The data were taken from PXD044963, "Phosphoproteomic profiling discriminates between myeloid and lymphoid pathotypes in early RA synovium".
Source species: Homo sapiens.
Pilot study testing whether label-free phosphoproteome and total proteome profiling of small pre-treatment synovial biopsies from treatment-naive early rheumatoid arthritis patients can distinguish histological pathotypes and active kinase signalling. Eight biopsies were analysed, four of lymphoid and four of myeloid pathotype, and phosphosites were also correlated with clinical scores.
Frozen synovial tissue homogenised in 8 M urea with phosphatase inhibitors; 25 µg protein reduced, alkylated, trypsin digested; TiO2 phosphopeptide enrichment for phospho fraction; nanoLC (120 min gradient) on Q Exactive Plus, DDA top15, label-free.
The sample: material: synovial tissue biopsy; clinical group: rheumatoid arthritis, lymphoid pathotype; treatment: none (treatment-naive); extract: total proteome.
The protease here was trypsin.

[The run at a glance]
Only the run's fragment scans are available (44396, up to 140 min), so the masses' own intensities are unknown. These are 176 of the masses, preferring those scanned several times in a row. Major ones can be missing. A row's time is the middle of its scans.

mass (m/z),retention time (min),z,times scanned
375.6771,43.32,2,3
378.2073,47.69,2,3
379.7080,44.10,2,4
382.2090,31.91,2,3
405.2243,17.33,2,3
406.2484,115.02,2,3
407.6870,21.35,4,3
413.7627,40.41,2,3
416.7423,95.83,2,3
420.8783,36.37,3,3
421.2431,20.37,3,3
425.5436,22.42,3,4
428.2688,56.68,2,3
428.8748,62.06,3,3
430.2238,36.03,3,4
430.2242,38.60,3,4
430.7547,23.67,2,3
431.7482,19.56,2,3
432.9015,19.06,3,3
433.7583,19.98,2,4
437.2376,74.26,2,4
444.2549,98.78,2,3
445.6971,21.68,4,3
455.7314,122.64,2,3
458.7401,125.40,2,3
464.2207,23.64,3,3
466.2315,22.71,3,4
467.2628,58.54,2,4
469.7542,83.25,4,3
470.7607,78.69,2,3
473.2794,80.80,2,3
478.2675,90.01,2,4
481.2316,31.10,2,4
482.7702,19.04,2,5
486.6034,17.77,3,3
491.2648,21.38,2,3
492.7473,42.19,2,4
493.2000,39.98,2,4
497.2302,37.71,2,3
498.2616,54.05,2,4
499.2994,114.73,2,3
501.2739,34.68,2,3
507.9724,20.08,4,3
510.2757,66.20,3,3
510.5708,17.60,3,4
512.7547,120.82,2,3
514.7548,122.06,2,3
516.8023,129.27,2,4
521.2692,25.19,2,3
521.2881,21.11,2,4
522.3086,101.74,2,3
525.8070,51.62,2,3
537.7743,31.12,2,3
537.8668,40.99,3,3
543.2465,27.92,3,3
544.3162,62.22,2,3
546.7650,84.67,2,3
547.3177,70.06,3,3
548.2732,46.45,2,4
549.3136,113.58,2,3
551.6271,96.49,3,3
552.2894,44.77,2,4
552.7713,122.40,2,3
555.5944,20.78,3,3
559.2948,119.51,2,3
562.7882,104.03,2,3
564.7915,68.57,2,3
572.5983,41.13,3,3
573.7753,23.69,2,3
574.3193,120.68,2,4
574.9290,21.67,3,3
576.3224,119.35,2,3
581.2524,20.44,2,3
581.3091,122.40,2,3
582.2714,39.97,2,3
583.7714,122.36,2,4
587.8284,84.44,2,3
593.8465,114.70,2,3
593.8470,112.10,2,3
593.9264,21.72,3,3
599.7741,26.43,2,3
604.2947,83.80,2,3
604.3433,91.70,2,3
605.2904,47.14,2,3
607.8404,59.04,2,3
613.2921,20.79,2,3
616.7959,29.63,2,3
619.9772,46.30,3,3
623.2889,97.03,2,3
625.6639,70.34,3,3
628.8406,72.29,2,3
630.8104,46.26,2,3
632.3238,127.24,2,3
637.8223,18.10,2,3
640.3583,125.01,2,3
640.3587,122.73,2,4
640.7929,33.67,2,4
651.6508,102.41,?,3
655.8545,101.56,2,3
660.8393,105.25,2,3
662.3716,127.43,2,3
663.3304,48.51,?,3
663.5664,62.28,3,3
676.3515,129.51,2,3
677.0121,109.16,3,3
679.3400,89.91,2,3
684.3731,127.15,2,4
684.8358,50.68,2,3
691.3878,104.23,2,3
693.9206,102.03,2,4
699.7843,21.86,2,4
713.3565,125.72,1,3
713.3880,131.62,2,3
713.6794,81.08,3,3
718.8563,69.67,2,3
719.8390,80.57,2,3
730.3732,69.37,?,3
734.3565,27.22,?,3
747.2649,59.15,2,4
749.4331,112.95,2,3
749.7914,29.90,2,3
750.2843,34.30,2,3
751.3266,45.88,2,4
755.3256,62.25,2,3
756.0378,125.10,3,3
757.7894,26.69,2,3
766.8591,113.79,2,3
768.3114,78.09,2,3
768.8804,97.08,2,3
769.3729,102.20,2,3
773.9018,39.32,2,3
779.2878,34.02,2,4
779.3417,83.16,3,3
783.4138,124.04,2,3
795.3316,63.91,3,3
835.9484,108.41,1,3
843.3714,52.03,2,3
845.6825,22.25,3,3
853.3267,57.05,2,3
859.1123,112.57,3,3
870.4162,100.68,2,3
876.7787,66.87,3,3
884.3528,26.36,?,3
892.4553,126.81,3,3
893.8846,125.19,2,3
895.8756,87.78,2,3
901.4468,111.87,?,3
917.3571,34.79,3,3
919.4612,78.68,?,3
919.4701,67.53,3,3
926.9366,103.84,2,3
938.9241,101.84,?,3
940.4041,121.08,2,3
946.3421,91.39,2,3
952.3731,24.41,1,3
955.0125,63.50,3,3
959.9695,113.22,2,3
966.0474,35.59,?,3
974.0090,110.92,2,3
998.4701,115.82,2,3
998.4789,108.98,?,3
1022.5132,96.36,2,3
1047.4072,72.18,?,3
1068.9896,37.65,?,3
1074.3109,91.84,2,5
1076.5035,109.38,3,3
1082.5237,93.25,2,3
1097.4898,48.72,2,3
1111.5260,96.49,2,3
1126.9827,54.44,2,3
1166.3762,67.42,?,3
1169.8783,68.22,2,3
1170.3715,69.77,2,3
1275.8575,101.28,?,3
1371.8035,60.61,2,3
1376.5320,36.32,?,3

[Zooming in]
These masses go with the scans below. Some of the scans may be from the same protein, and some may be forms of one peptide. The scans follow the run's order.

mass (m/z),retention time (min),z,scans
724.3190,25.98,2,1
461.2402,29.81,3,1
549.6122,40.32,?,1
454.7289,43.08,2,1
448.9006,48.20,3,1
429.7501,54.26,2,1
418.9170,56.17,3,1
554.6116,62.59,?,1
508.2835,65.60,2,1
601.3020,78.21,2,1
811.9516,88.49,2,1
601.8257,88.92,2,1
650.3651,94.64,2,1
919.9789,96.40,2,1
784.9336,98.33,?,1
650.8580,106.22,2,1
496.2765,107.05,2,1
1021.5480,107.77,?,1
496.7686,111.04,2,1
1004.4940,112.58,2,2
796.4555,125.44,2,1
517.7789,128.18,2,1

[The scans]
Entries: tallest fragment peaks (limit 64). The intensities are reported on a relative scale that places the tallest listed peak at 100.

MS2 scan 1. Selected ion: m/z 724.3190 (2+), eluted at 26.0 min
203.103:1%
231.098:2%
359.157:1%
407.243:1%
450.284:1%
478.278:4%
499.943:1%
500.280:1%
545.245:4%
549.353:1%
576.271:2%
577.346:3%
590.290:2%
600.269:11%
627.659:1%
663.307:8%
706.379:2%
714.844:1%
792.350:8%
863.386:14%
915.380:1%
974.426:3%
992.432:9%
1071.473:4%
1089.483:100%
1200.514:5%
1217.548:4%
Top hit: TEQPEAESSQADR
Chance of being right: 99%
Competing matches: none
Protein: Ankyrin-1 (ANK1, P16157)
Annotation: 203.10 = a2, 231.10 = b2, 359.16 = b3, 545.25 = y10++, 576.27 = y5, 600.27 = y11-H2O++, 663.31 = y6, 792.35 = y7, 863.39 = y8, 974.43 = y9-H2O, 992.43 = y9, 1071.47 = y10-H2O, 1089.48 = y10, 1200.51 = y11-NH3, 1217.55 = y11

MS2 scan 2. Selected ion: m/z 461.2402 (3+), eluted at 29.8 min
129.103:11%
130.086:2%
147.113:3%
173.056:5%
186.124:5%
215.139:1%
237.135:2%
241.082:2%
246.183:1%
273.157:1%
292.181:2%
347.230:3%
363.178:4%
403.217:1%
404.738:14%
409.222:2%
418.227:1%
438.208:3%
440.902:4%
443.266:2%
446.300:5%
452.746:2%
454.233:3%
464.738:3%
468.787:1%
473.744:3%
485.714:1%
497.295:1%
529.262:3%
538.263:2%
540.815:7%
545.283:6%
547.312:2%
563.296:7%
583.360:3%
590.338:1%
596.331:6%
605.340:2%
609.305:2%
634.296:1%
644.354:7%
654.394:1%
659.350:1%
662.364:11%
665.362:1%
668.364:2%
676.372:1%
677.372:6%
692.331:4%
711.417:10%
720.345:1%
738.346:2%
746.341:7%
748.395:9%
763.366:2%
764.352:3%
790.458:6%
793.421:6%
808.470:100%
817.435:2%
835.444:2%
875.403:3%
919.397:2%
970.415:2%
Top hit: [Carbamyl]-EESGKPGAHVTVK
Chance of being right: 90%
Competing matches: none
Protein: Heterogeneous nuclear ribonucleoproteins A2/B1 (HNRNPA2B1, P22626)
Annotation: 129.10 = y1-H2O, 130.09 = y1-NH3, 147.11 = y1, 173.06 = b1, 186.12 = internal GK, 215.14 = y4-NH3++, 237.14 = internal HV, 246.18 = y2, 273.16 = internal SGK, 292.18 = y5++, 347.23 = y3, 363.18 = internal PGAH, 404.74 = y8++, 409.22 = internal AHVT, 446.30 = y4, 468.79 = y9++, 497.30 = y10++, 540.82 = y11++, 563.30 = internal PGAHVT, 583.36 = y5, 596.33 = y12-H2O++, 605.34 = y12++, 609.31 = b12-H2O++, 654.39 = y6, 711.42 = y7, 790.46 = y8-H2O, 808.47 = y8, 919.40 = b9-NH3

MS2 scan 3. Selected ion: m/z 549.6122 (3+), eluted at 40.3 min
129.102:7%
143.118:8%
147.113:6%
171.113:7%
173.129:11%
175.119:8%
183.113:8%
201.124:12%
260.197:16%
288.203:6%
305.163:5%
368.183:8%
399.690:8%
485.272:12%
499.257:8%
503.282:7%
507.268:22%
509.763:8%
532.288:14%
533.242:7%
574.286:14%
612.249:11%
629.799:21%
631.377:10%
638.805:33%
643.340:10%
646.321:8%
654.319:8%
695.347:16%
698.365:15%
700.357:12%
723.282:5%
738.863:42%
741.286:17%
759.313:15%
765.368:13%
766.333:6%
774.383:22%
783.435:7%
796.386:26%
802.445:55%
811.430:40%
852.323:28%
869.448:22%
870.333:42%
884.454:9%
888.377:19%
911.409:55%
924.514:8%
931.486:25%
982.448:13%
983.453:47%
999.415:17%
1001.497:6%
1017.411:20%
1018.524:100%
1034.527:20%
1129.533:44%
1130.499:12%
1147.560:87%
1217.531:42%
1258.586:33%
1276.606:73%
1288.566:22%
Top hit: VASLEESEGNKQDLK
Chance of being right: 99%
Competing matches: none
Protein: Cytoskeleton-associated protein 4 (CKAP4, Q07065)
Annotation: 129.10 = y1-H2O, 143.12 = a2, 147.11 = y1, 171.11 = b2, 173.13 = internal SL-CO, 183.11 = internal SL-H2O, 201.12 = internal SL, 260.20 = y2, 485.27 = y4-H2O, 503.28 = y4, 509.76 = y9++, 574.29 = y10++, 629.80 = y11-H2O++, 631.38 = y5, 638.81 = y11++, 695.35 = y12++, 738.86 = y13++, 774.38 = y14++, 802.45 = y7, 931.49 = y8, 1001.50 = y9-NH3, 1018.52 = y9, 1147.56 = y10, 1258.59 = y11-H2O, 1276.61 = y11

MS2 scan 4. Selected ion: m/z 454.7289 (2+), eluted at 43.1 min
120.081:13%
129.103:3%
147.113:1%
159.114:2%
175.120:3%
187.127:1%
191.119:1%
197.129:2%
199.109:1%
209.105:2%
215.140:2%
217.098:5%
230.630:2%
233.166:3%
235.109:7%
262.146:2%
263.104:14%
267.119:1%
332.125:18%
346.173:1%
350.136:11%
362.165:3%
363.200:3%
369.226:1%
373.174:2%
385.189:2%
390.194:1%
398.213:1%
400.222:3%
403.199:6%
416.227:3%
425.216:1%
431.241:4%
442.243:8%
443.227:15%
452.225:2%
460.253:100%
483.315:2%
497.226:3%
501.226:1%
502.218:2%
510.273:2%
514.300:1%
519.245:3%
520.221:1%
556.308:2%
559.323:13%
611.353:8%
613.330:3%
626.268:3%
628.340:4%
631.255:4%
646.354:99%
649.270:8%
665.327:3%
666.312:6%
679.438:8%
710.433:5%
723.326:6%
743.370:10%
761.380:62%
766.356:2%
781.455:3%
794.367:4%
Top hit: FDSVPTSR
Chance of being right: 99%
Competing matches: none
Protein: Complement C4-A (C4A, P0C0L4) (or a close relative)
Annotation: 120.08 = immonium F, 175.12 = y1, 197.13 = internal VP, 199.11 = internal PT, 230.63 = y4++, 235.11 = a2, 263.10 = b2, 332.13 = b3-H2O, 346.17 = y3-NH3, 350.14 = b3, 363.20 = y3, 442.24 = y4-H2O, 443.23 = y4-NH3, 460.25 = y4, 559.32 = y5, 628.34 = y6-H2O, 646.35 = y6, 743.37 = y7-H2O, 761.38 = y7

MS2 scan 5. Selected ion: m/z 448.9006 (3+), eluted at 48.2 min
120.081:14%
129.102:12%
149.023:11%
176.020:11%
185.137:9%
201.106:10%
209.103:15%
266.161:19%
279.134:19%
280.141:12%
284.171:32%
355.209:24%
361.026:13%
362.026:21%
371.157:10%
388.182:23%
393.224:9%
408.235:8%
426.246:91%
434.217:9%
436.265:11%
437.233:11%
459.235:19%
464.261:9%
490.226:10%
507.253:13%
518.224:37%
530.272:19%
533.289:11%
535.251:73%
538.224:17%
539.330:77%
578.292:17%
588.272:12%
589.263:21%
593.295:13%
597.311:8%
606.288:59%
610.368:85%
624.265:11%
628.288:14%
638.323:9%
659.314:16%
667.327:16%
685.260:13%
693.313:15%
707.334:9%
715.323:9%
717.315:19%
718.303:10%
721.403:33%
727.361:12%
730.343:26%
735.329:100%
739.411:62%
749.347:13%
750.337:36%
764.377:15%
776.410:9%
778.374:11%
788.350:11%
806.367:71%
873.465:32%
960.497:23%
Top hit: K[Carboxymethyl]SNFAEALAAHK
Chance of being right: 70%
Competing matches: none
Protein: Protein disulfide-isomerase (P4HB, P07237), if the peptide is right
Annotation: 120.08 = immonium F, 129.10 = y1-H2O, 209.10 = internal AH, 266.16 = y2-H2O, 280.14 = internal AAH, 284.17 = y2, 355.21 = y3, 371.16 = b3-NH3, 388.18 = b3, 393.22 = internal LAAH, 408.24 = y4-H2O, 426.25 = y4, 507.25 = a4, 518.22 = b4-NH3, 535.25 = b4, 539.33 = y5, 578.29 = a5, 588.27 = b5-H2O, 589.26 = b5-NH3, 606.29 = b5, 610.37 = y6, 707.33 = a6, 717.32 = b6-H2O, 718.30 = b6-NH3, 721.40 = y7-H2O, 735.33 = b6, 739.41 = y7, 778.37 = a7, 788.35 = b7-H2O, 806.37 = b7

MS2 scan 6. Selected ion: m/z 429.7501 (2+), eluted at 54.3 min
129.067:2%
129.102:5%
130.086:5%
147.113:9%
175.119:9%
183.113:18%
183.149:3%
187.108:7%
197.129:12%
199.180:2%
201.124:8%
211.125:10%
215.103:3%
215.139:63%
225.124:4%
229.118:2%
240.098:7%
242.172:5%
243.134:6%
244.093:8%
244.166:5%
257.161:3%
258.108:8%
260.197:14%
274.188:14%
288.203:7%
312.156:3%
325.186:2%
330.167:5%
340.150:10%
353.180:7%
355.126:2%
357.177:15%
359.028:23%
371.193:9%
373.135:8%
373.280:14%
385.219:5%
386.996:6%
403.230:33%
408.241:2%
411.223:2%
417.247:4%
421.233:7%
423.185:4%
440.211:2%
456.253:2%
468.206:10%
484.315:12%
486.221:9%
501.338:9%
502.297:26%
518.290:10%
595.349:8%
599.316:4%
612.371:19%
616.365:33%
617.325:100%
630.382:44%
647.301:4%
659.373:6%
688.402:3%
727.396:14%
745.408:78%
Top hit: LQ[Deamidated]NEILK
Chance of being right: 60%
Competing matches: EVEQLIK [40%]
Protein: Cytoskeleton-associated protein 4 (CKAP4, Q07065), if the peptide is right
Annotation (first sequence): 129.10 = y1-H2O, 130.09 = y1-NH3, 147.11 = y1, 215.14 = a2, 225.12 = b2-H2O, 243.13 = b2, 260.20 = y2, 340.15 = b3-NH3, 355.13 = internal Q[Deamidated]NE-H2O, 357.18 = b3, 373.14 = internal Q[Deamidated]NE, 373.28 = y3, 421.23 = precursor-NH3++, 468.21 = b4-H2O, 484.32 = y4-H2O, 486.22 = b4, 616.37 = y5, 727.40 = y6-H2O, 745.41 = y6

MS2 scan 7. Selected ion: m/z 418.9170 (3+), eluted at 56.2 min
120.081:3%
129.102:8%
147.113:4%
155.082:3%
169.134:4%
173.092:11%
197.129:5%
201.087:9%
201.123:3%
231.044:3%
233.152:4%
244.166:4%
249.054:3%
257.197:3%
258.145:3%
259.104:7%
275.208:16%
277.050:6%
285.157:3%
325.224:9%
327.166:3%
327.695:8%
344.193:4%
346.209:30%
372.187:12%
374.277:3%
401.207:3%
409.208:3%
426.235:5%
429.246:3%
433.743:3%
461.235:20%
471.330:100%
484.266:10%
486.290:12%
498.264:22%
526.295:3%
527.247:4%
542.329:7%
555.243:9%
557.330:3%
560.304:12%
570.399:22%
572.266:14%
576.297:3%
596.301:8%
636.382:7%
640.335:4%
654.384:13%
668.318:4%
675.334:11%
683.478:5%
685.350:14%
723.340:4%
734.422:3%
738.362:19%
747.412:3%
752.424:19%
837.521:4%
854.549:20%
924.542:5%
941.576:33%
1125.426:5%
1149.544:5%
Top hit: AELSGNLVPVKK
Chance of being right: 99%
Competing matches: none
Protein: Ankyrin-1 (ANK1, P16157)
Annotation: 129.10 = y1-H2O, 147.11 = y1, 169.13 = internal VP-CO, 173.09 = a2, 197.13 = internal VP, 201.09 = b2, 201.12 = internal LS, 257.20 = y2-H2O, 258.15 = internal LSG, 259.10 = internal SGN, 275.21 = y2, 285.16 = internal GNL, 325.22 = internal PVK, 372.19 = internal LSGN, 374.28 = y3, 401.21 = b4, 471.33 = y4, 555.24 = b6-NH3, 570.40 = y5, 572.27 = b6, 668.32 = b7-NH3, 683.48 = y6, 685.35 = b7, 837.52 = y8-NH3, 854.55 = y8, 924.54 = y9-NH3, 941.58 = y9

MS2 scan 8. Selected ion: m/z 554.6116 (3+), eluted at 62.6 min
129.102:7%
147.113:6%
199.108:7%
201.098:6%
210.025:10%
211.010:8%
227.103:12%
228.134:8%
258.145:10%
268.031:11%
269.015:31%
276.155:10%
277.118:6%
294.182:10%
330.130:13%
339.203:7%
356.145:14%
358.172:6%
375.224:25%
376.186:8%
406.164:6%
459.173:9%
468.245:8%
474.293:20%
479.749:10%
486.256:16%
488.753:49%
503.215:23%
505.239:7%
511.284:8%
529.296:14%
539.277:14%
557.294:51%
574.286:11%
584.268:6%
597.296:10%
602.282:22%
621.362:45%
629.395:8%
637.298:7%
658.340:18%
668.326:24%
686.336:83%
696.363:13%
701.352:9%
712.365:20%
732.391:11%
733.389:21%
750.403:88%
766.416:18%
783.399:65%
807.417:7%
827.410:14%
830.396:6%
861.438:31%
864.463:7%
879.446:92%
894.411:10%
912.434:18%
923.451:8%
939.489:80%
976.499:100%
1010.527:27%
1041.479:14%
Top hit: KVEEAEPEEFVVEK
Chance of being right: 99%
Competing matches: none
Protein: Chromobox protein homolog 3 (CBX3, Q13185)
Annotation: 129.10 = y1-H2O, 147.11 = y1, 199.11 = internal EP-CO, 227.10 = internal EP, 258.15 = y2-H2O, 276.16 = y2, 277.12 = internal EF, 330.13 = internal EEA, 339.20 = b3-H2O, 356.15 = internal EPE, 375.22 = y3, 376.19 = internal EFV, 406.16 = internal EEF, 459.17 = internal EEAE, 468.25 = b4-H2O, 474.29 = y4, 479.75 = y8-H2O++, 486.26 = b4, 488.75 = y8++, 503.22 = internal PEEF, 529.30 = a5, 539.28 = b5-H2O, 557.29 = b5, 602.28 = internal PEEFV, 621.36 = y5, 658.34 = a6, 668.33 = b6-H2O, 686.34 = b6, 701.35 = internal PEEFVV, 732.39 = y6-H2O, 750.40 = y6, 861.44 = y7-H2O, 879.45 = y7, 912.43 = b8, 976.50 = y8, 1041.48 = b9

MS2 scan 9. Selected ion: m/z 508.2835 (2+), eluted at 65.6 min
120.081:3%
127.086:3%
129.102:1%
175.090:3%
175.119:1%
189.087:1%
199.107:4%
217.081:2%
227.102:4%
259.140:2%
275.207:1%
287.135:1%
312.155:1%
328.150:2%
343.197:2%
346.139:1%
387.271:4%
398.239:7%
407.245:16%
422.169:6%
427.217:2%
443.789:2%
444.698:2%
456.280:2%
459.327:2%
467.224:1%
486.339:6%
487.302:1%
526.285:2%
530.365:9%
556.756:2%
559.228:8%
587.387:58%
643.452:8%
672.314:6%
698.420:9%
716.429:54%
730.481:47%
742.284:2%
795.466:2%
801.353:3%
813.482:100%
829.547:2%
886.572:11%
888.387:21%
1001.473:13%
Top hit: AMPETVVIR
Chance of being right: 99%
Competing matches: none
Protein: Ankyrin-1 (ANK1, P16157)
Annotation: 175.09 = a2, 175.12 = y1, 199.11 = internal PE-CO, 227.10 = internal PE, 328.15 = internal PET, 387.27 = y3, 398.24 = y7-H2O++, 407.25 = y7++, 427.22 = internal PETV, 486.34 = y4, 526.29 = internal PETVV, 587.39 = y5, 698.42 = y6-H2O, 716.43 = y6, 795.47 = y7-H2O, 813.48 = y7

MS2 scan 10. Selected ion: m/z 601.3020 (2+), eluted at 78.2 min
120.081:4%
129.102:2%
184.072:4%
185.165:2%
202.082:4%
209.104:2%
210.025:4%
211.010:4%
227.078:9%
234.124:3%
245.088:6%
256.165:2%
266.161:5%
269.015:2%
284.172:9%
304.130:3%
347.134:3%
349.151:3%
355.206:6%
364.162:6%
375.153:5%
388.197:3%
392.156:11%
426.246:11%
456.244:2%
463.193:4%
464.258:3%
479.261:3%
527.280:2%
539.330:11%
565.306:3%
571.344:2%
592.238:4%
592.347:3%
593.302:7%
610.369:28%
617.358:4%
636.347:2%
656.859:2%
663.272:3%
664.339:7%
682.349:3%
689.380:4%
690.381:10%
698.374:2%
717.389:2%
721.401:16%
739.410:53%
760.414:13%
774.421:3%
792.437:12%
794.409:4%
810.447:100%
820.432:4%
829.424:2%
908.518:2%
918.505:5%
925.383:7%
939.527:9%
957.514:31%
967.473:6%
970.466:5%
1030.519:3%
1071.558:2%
Top hit: [Carbamyl]-SNFAEALAAHK
Chance of being right: 90%
Competing matches: none
Protein: Protein disulfide-isomerase (P4HB, P07237)
Annotation: 120.08 = immonium F, 129.10 = y1-H2O, 209.10 = internal AH, 227.08 = b2-H2O, 245.09 = b2, 256.17 = internal ALA, 266.16 = y2-H2O, 284.17 = y2, 355.21 = y3, 364.16 = a3, 392.16 = b3, 426.25 = y4, 463.19 = b4, 479.26 = y9++, 527.28 = y10-H2O++, 539.33 = y5, 592.24 = b5, 610.37 = y6, 663.27 = b6, 721.40 = y7-H2O, 739.41 = y7, 792.44 = y8-H2O, 810.45 = y8, 957.51 = y9, 1071.56 = y10

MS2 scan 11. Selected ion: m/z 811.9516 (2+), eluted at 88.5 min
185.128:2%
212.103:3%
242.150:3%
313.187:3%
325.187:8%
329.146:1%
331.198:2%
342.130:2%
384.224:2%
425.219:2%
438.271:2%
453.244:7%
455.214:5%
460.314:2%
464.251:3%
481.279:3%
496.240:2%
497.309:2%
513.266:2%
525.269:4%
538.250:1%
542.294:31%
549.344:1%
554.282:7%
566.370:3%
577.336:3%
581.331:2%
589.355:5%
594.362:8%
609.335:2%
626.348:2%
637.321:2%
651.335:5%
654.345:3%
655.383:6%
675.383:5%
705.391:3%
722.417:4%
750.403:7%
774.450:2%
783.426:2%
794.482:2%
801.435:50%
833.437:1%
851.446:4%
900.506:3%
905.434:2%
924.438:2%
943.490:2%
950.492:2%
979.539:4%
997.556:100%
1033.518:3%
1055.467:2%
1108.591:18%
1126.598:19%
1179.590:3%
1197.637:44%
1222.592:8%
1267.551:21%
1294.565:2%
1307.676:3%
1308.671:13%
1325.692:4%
Top hit: LALQAQ[Deamidated]PVPDELVTK
Chance of being right: 99%
Competing matches: none
Protein: Ankyrin-1 (ANK1, P16157)
Annotation: 185.13 = b2, 242.15 = internal LQ, 313.19 = internal ALQ, 329.15 = internal QAQ[Deamidated], 342.13 = internal PDE, 384.22 = internal ALQA, 455.21 = internal PDEL, 460.31 = y4, 497.31 = b5, 538.25 = internal PVPDE, 554.28 = internal PDELV, 589.36 = y5, 626.35 = b6, 651.34 = internal PVPDEL, 654.35 = y12-H2O++, 705.39 = b7-H2O, 783.43 = y7-H2O, 801.44 = y7, 900.51 = y8, 979.54 = y9-H2O, 997.56 = y9, 1108.59 = y10-H2O, 1126.60 = y10, 1197.64 = y11, 1307.68 = y12-H2O, 1308.67 = y12-NH3, 1325.69 = y12

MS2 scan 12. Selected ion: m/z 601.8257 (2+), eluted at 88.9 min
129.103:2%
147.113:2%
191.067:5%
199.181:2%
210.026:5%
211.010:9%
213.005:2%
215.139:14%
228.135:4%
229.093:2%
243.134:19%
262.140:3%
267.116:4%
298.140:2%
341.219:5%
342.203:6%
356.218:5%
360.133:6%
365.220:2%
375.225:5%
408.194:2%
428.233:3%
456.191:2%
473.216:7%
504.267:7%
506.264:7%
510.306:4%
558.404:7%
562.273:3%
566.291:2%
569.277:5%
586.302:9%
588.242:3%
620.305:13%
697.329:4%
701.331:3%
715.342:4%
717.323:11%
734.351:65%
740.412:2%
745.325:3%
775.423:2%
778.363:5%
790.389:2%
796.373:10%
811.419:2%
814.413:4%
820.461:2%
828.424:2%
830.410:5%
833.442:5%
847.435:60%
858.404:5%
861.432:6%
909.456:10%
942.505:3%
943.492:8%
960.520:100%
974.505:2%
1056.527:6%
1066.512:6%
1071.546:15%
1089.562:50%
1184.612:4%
Top hit: IQ[Deamidated]LINNMLDK
Chance of being right: 99%
Competing matches: none
Protein: Phosphoglycerate kinase 1 (PGK1, P00558)
Annotation: 129.10 = y1-H2O, 147.11 = y1, 215.14 = a2, 228.14 = internal IN, 229.09 = internal NN, 243.13 = b2, 262.14 = y2, 341.22 = internal LIN, 356.22 = b3, 360.13 = internal NNM, 375.23 = y3, 473.22 = internal INNM, 506.26 = y4, 620.31 = y5, 717.32 = y6-NH3, 734.35 = y6, 828.42 = b7, 830.41 = y7-NH3, 847.44 = y7, 942.51 = y8-H2O, 943.49 = y8-NH3, 960.52 = y8, 1071.55 = y9-H2O, 1089.56 = y9

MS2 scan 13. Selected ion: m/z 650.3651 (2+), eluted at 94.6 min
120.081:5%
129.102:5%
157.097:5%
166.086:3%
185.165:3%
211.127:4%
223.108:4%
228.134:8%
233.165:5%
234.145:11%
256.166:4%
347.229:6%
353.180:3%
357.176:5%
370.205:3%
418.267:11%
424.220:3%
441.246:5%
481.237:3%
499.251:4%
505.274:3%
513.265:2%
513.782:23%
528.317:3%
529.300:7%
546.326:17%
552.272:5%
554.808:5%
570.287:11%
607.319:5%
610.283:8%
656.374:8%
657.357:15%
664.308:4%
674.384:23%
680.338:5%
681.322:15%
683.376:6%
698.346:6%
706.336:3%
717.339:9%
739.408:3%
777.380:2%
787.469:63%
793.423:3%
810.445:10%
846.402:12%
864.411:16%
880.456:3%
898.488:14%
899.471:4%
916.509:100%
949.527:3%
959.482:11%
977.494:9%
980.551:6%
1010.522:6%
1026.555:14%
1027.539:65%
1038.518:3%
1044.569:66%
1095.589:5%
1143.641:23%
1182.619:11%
Top hit: GVVQELQQAISK
Chance of being right: 99%
Competing matches: none
Protein: Elongation factor 1-delta (EEF1D, P29692)
Annotation: 129.10 = a2, 157.10 = b2, 228.13 = internal VQ, 234.15 = y2, 256.17 = b3, 347.23 = y3, 357.18 = internal VQE, 418.27 = y4, 441.25 = internal LQQA, 499.25 = internal QELQ, 513.27 = b5, 513.78 = y9-H2O++, 528.32 = y5-H2O, 529.30 = y5-NH3, 546.33 = y5, 656.37 = y6-H2O, 657.36 = y6-NH3, 674.38 = y6, 787.47 = y7, 916.51 = y8, 1026.56 = y9-H2O, 1027.54 = y9-NH3, 1044.57 = y9, 1143.64 = y10

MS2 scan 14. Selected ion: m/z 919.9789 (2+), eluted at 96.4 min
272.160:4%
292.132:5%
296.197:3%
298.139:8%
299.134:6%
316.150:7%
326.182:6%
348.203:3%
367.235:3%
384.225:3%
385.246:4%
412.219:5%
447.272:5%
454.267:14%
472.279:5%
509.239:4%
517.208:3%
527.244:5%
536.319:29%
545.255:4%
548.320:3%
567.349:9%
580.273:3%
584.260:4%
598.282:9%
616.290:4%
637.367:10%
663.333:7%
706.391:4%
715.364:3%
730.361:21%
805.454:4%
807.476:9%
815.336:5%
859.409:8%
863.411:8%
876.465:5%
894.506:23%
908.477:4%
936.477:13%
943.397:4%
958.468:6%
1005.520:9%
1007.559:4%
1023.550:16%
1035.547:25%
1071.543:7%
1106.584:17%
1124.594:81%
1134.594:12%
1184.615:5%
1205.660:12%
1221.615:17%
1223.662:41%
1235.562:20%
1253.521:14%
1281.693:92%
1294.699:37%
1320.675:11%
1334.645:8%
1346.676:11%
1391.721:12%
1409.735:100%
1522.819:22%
Top hit: TGASIDAVTESGLTPLHVA
Chance of being right: 99%
Competing matches: none
Protein: Ankyrin-1 (ANK1, P16157)
Annotation: 272.16 = internal ASI, 298.14 = internal SID-H2O, 299.13 = b4-H2O, 316.15 = internal SID, 326.18 = y3, 348.20 = internal PLH, 412.22 = b5-H2O, 447.27 = internal PLHV, 527.24 = b6-H2O, 536.32 = y5, 545.26 = b6, 598.28 = b7-H2O, 616.29 = b7, 637.37 = y6, 715.36 = b8, 807.48 = y8, 894.51 = y9, 1023.55 = y10, 1106.58 = y11-H2O, 1124.59 = y11, 1205.66 = y12-H2O, 1223.66 = y12, 1294.70 = y13, 1391.72 = y14-H2O, 1409.74 = y14, 1522.82 = y15

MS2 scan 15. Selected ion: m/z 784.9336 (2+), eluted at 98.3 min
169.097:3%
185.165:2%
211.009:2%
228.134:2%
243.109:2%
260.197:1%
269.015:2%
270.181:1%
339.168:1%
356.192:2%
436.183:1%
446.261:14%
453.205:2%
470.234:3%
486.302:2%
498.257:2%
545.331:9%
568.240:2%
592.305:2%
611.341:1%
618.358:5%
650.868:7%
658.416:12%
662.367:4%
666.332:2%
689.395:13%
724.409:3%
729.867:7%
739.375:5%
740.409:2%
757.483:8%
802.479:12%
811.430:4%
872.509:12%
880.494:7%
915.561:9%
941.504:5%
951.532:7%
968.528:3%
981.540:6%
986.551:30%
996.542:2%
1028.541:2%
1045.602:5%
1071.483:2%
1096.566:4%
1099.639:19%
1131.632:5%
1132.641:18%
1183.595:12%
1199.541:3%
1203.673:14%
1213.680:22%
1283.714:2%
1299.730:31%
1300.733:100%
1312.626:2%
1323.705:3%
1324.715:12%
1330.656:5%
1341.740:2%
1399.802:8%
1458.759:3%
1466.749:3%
Top hit: LNQNLNDVLVGLEK
Chance of being right: 98%
Competing matches: none
Protein: Myc box-dependent-interacting protein 1 (BIN1, O00499)
Annotation: 228.13 = b2, 270.18 = internal LVG, 339.17 = b3-NH3, 356.19 = b3, 446.26 = y4, 453.21 = b4-NH3, 470.23 = b4, 545.33 = y5, 658.42 = y6, 662.37 = y12-H2O++, 757.48 = y7, 872.51 = y8, 986.55 = y9, 1099.64 = y10, 1213.68 = y11, 1324.72 = y12-NH3, 1341.74 = y12

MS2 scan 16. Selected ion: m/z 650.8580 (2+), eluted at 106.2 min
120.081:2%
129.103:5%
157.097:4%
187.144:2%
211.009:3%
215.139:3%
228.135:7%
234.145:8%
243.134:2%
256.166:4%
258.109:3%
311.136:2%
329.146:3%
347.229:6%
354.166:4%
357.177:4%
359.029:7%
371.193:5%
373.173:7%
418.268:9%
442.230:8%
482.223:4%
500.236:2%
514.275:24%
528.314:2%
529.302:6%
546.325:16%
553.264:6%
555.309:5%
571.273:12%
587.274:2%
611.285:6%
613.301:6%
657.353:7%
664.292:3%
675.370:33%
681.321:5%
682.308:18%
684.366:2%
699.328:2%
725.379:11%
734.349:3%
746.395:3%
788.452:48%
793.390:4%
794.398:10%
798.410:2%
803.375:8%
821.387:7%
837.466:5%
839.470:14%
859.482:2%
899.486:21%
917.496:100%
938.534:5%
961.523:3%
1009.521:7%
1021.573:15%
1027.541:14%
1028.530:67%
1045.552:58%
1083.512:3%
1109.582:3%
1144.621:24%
Relative to scan 13, this peptide measures about 0.99 Da heavier. Recurring here: that scan's b2, b3, y2, y3, y4 and y5. Shifted by that mass: scan 13's y6 to 675.37, y7 to 788.45, y8 to 917.50, y9 to 1045.55, y10 to 1144.62.
Top hit: GVVQELQ[Deamidated]QAISK
Chance of being right: 99%
Competing matches: none
Protein: Elongation factor 1-delta (EEF1D, P29692)
Annotation: 129.10 = a2, 157.10 = b2, 215.14 = internal EL-CO, 228.14 = internal VQ, 234.15 = y2, 243.13 = internal EL, 256.17 = b3, 258.11 = internal QE, 329.15 = internal Q[Deamidated]QA, 347.23 = y3, 357.18 = internal VQE, 371.19 = internal QEL, 418.27 = y4, 442.23 = internal LQ[Deamidated]QA, 500.24 = internal QELQ[Deamidated], 514.28 = y9-H2O++, 528.31 = y5-H2O, 529.30 = y5-NH3, 546.33 = y5, 657.35 = y6-H2O, 675.37 = y6, 788.45 = y7, 899.49 = y8-H2O, 917.50 = y8, 1027.54 = y9-H2O, 1028.53 = y9-NH3, 1045.55 = y9, 1144.62 = y10

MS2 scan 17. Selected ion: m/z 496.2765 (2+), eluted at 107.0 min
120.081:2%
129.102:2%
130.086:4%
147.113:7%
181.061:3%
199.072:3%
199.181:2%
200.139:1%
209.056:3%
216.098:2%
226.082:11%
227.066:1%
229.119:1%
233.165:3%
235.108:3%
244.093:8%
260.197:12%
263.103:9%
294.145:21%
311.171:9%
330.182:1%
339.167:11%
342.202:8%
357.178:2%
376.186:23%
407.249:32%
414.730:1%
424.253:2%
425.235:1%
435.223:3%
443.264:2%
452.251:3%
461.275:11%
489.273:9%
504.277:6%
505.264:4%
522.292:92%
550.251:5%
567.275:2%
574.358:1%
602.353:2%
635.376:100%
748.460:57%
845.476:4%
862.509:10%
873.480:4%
Top hit: ENLLDFIK
Chance of being right: 99%
Competing matches: none
Protein: Protein disulfide-isomerase (P4HB, P07237)
Annotation: 120.08 = immonium F, 129.10 = y1-H2O, 130.09 = y1-NH3, 147.11 = y1, 216.10 = a2, 226.08 = b2-H2O, 227.07 = b2-NH3, 229.12 = internal LD, 235.11 = internal DF-CO, 244.09 = b2, 260.20 = y2, 263.10 = internal DF, 339.17 = b3-H2O, 342.20 = internal LLD, 357.18 = b3, 376.19 = internal LDF, 452.25 = b4-H2O, 489.27 = internal LLDF, 504.28 = y4-H2O, 505.26 = y4-NH3, 522.29 = y4, 567.28 = b5-H2O, 635.38 = y5, 748.46 = y6, 845.48 = y7-NH3, 862.51 = y7

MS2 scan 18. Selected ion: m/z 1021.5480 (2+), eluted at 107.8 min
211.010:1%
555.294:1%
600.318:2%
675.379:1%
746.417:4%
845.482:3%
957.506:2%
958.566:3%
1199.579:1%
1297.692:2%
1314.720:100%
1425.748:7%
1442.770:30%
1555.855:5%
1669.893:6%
Top hit: VAMANIQPQMLVAGATSIAR
Chance of being right: 90%
Competing matches: none
Protein: Vinculin (VCL, P18206)
Annotation: 600.32 = b6, 675.38 = y7, 746.42 = y8, 845.48 = y9, 958.57 = y10, 1297.69 = y13-NH3, 1314.72 = y13, 1425.75 = y14-NH3, 1442.77 = y14, 1555.86 = y15, 1669.89 = y16

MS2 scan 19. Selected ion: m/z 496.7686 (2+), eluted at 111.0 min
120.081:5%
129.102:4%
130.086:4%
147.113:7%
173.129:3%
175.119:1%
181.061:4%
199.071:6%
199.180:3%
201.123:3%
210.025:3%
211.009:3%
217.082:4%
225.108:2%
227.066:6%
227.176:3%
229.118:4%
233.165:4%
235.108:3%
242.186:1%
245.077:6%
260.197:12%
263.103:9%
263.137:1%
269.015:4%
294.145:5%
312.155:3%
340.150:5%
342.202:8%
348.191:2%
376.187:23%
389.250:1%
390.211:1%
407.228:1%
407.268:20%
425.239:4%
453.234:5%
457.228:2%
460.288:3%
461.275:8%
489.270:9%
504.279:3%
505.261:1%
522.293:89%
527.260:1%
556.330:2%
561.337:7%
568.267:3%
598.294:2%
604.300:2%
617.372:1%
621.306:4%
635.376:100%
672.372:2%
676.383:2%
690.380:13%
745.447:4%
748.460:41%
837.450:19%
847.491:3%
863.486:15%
Relative to scan 17, this peptide measures about 0.98 Da heavier. Recurring here: that scan's y1, y2, y4, y5 and y6. Moved by the same mass: that scan's b2 to 245.08, y7 to 863.49.
Top hit: EN[Deamidated]LLDFIK
Chance of being right: 99%
Competing matches: none
Protein: Protein disulfide-isomerase (P4HB, P07237)
Annotation: 120.08 = immonium F, 129.10 = y1-H2O, 130.09 = y1-NH3, 147.11 = y1, 199.18 = internal LL-CO, 201.12 = internal N[Deamidated]L-CO, 217.08 = a2, 227.07 = b2-H2O, 227.18 = internal LL, 229.12 = internal N[Deamidated]L, 235.11 = internal DF-CO, 242.19 = y2-H2O, 245.08 = b2, 260.20 = y2, 263.10 = internal DF, 340.15 = b3-H2O, 342.20 = internal N[Deamidated]LL, 376.19 = internal LDF, 407.27 = y3, 453.23 = b4-H2O, 457.23 = internal N[Deamidated]LLD, 489.27 = internal LLDF, 504.28 = y4-H2O, 505.26 = y4-NH3, 522.29 = y4, 568.27 = b5-H2O, 635.38 = y5, 748.46 = y6, 863.49 = y7

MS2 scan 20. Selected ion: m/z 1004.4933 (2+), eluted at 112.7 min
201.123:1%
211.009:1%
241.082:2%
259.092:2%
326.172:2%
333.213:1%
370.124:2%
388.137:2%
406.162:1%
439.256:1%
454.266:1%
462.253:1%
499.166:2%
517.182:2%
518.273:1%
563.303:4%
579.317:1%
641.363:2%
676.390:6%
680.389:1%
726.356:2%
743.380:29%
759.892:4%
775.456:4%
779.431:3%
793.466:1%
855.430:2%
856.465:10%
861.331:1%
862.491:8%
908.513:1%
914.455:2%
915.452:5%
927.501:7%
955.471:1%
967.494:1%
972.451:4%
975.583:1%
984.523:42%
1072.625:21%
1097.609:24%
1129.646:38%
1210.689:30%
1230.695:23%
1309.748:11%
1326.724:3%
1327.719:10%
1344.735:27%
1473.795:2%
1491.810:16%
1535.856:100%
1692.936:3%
Top hit: EEEEFNTGPLSVLTQ[Deamidated]SVK
Chance of being right: 99%
Competing matches: none
Protein: Small nuclear ribonucleoprotein Sm D2 (SNRPD2, P62316)
Annotation: 241.08 = b2-H2O, 259.09 = b2, 333.21 = y3, 370.12 = b3-H2O, 388.14 = b3, 406.16 = internal EEF, 462.25 = y4, 499.17 = b4-H2O, 517.18 = b4, 563.30 = y5, 676.39 = y6, 775.46 = y7, 861.33 = b7-H2O, 862.49 = y8, 975.58 = y9, 1072.63 = y10, 1129.65 = y11, 1230.70 = y12, 1326.72 = y13-H2O, 1327.72 = y13-NH3, 1344.74 = y13, 1473.80 = y14-H2O, 1491.81 = y14

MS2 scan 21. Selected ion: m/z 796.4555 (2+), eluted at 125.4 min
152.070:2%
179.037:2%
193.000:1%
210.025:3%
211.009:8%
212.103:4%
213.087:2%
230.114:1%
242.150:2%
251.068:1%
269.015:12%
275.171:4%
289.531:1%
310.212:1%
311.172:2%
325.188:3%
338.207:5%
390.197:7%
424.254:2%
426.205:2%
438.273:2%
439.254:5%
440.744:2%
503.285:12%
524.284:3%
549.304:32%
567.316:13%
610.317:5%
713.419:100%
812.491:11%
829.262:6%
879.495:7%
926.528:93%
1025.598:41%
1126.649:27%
Top hit: [Gln->pyro-Glu]-QLLQTVNVPIIDGAK
Chance of being right: 99%
Competing matches: none
Protein: A-kinase anchor protein 12 (AKAP12, Q02952)
Annotation: 212.10 = internal QT-H2O, 230.11 = internal QT, 242.15 = internal LQ, 275.17 = y3, 310.21 = a3, 311.17 = internal NVP, 338.21 = b3, 390.20 = y4, 424.25 = internal NVPI, 439.25 = internal PIID, 503.29 = y5, 549.30 = b5-H2O, 567.32 = b5, 713.42 = y7, 812.49 = y8, 879.50 = b8, 926.53 = y9, 1025.60 = y10, 1126.65 = y11

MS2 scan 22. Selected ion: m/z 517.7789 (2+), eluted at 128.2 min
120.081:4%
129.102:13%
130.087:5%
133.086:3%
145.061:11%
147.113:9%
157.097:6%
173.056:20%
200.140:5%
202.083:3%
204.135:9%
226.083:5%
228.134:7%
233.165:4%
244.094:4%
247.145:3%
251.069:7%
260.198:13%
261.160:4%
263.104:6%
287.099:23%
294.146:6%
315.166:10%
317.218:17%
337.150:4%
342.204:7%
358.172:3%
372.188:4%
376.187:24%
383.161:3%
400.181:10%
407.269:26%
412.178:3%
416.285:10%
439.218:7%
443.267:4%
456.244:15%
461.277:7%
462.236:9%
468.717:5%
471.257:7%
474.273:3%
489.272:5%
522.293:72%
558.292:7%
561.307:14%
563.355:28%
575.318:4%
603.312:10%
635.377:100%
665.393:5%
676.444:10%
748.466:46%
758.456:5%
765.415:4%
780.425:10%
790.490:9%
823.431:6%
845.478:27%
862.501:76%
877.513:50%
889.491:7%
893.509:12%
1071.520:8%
Against scan 17, this peptide measures about 43.00 Da heavier. The peaks in common include that scan's y1, y2, y4, y5, y6 and y7. Shifted by that mass: scan 17's b2 to 287.10, b3 to 400.18.
Top hit: [Carbamyl]-ENLLDFIK
Chance of being right: 90%
Competing matches: none
Protein: Protein disulfide-isomerase (P4HB, P07237)
Annotation: 120.08 = immonium F, 129.10 = y1-H2O, 130.09 = y1-NH3, 145.06 = a1, 147.11 = y1, 173.06 = b1, 200.14 = internal NL-CO, 228.13 = internal NL, 233.17 = internal FI-CO, 260.20 = y2, 261.16 = internal FI, 263.10 = internal DF, 287.10 = b2, 342.20 = internal LLD, 372.19 = a3, 376.19 = internal LDF, 400.18 = b3, 407.27 = y3, 456.24 = internal NLLD, 489.27 = internal LLDF, 522.29 = y4, 635.38 = y5, 748.47 = y6, 845.48 = y7-NH3, 862.50 = y7

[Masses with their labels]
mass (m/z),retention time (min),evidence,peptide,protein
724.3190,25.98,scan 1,TEQPEAESSQADR,ANK1
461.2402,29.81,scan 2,[Carbamyl]-EESGKPGAHVTVK,HNRNPA2B1
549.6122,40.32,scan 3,VASLEESEGNKQDLK,CKAP4
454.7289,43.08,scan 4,FDSVPTSR,C4A (or a close relative)
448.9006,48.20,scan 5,K[Carboxymethyl]SNFAEALAAHK (uncertain),"P4HB, if the peptide is right"
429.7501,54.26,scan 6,LQ[Deamidated]NEILK (uncertain),"CKAP4, if the peptide is right"
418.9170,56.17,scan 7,AELSGNLVPVKK,ANK1
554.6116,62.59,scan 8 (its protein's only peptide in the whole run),KVEEAEPEEFVVEK,CBX3 (rests on one peptide)
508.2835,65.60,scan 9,AMPETVVIR,ANK1
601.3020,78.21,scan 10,[Carbamyl]-SNFAEALAAHK,P4HB
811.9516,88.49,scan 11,LALQAQ[Deamidated]PVPDELVTK,ANK1
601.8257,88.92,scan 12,IQ[Deamidated]LINNMLDK,PGK1
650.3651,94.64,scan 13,GVVQELQQAISK,EEF1D
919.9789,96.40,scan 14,TGASIDAVTESGLTPLHVA,ANK1
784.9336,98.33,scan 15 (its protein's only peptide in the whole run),LNQNLNDVLVGLEK,BIN1 (rests on one peptide)
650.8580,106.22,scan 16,GVVQELQ[Deamidated]QAISK,EEF1D
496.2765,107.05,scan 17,ENLLDFIK,P4HB
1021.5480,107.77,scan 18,VAMANIQPQMLVAGATSIAR,VCL
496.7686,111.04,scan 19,EN[Deamidated]LLDFIK,P4HB
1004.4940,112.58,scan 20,EEEEFNTGPLSVLTQ[Deamidated]SVK,SNRPD2
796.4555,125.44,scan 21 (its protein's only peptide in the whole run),[Gln->pyro-Glu]-QLLQTVNVPIIDGAK,AKAP12 (rests on one peptide)
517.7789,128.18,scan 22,[Carbamyl]-ENLLDFIK,P4HB

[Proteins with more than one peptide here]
- Scans 1, 7, 9, 11 and 14: 5 peptides of Ankyrin-1 (ANK1, P16157). These scans cover residues 393-411, 865-873, 1106-1120, 1295-1306 and 1763-1775 of its 1881 residues.
- Scans 10, 17, 19 and 22: 2 peptides of Protein disulfide-isomerase (P4HB, P07237). These scans cover residues 32-42 and 223-230 of its 508 residues. Scan 5 may belong here too.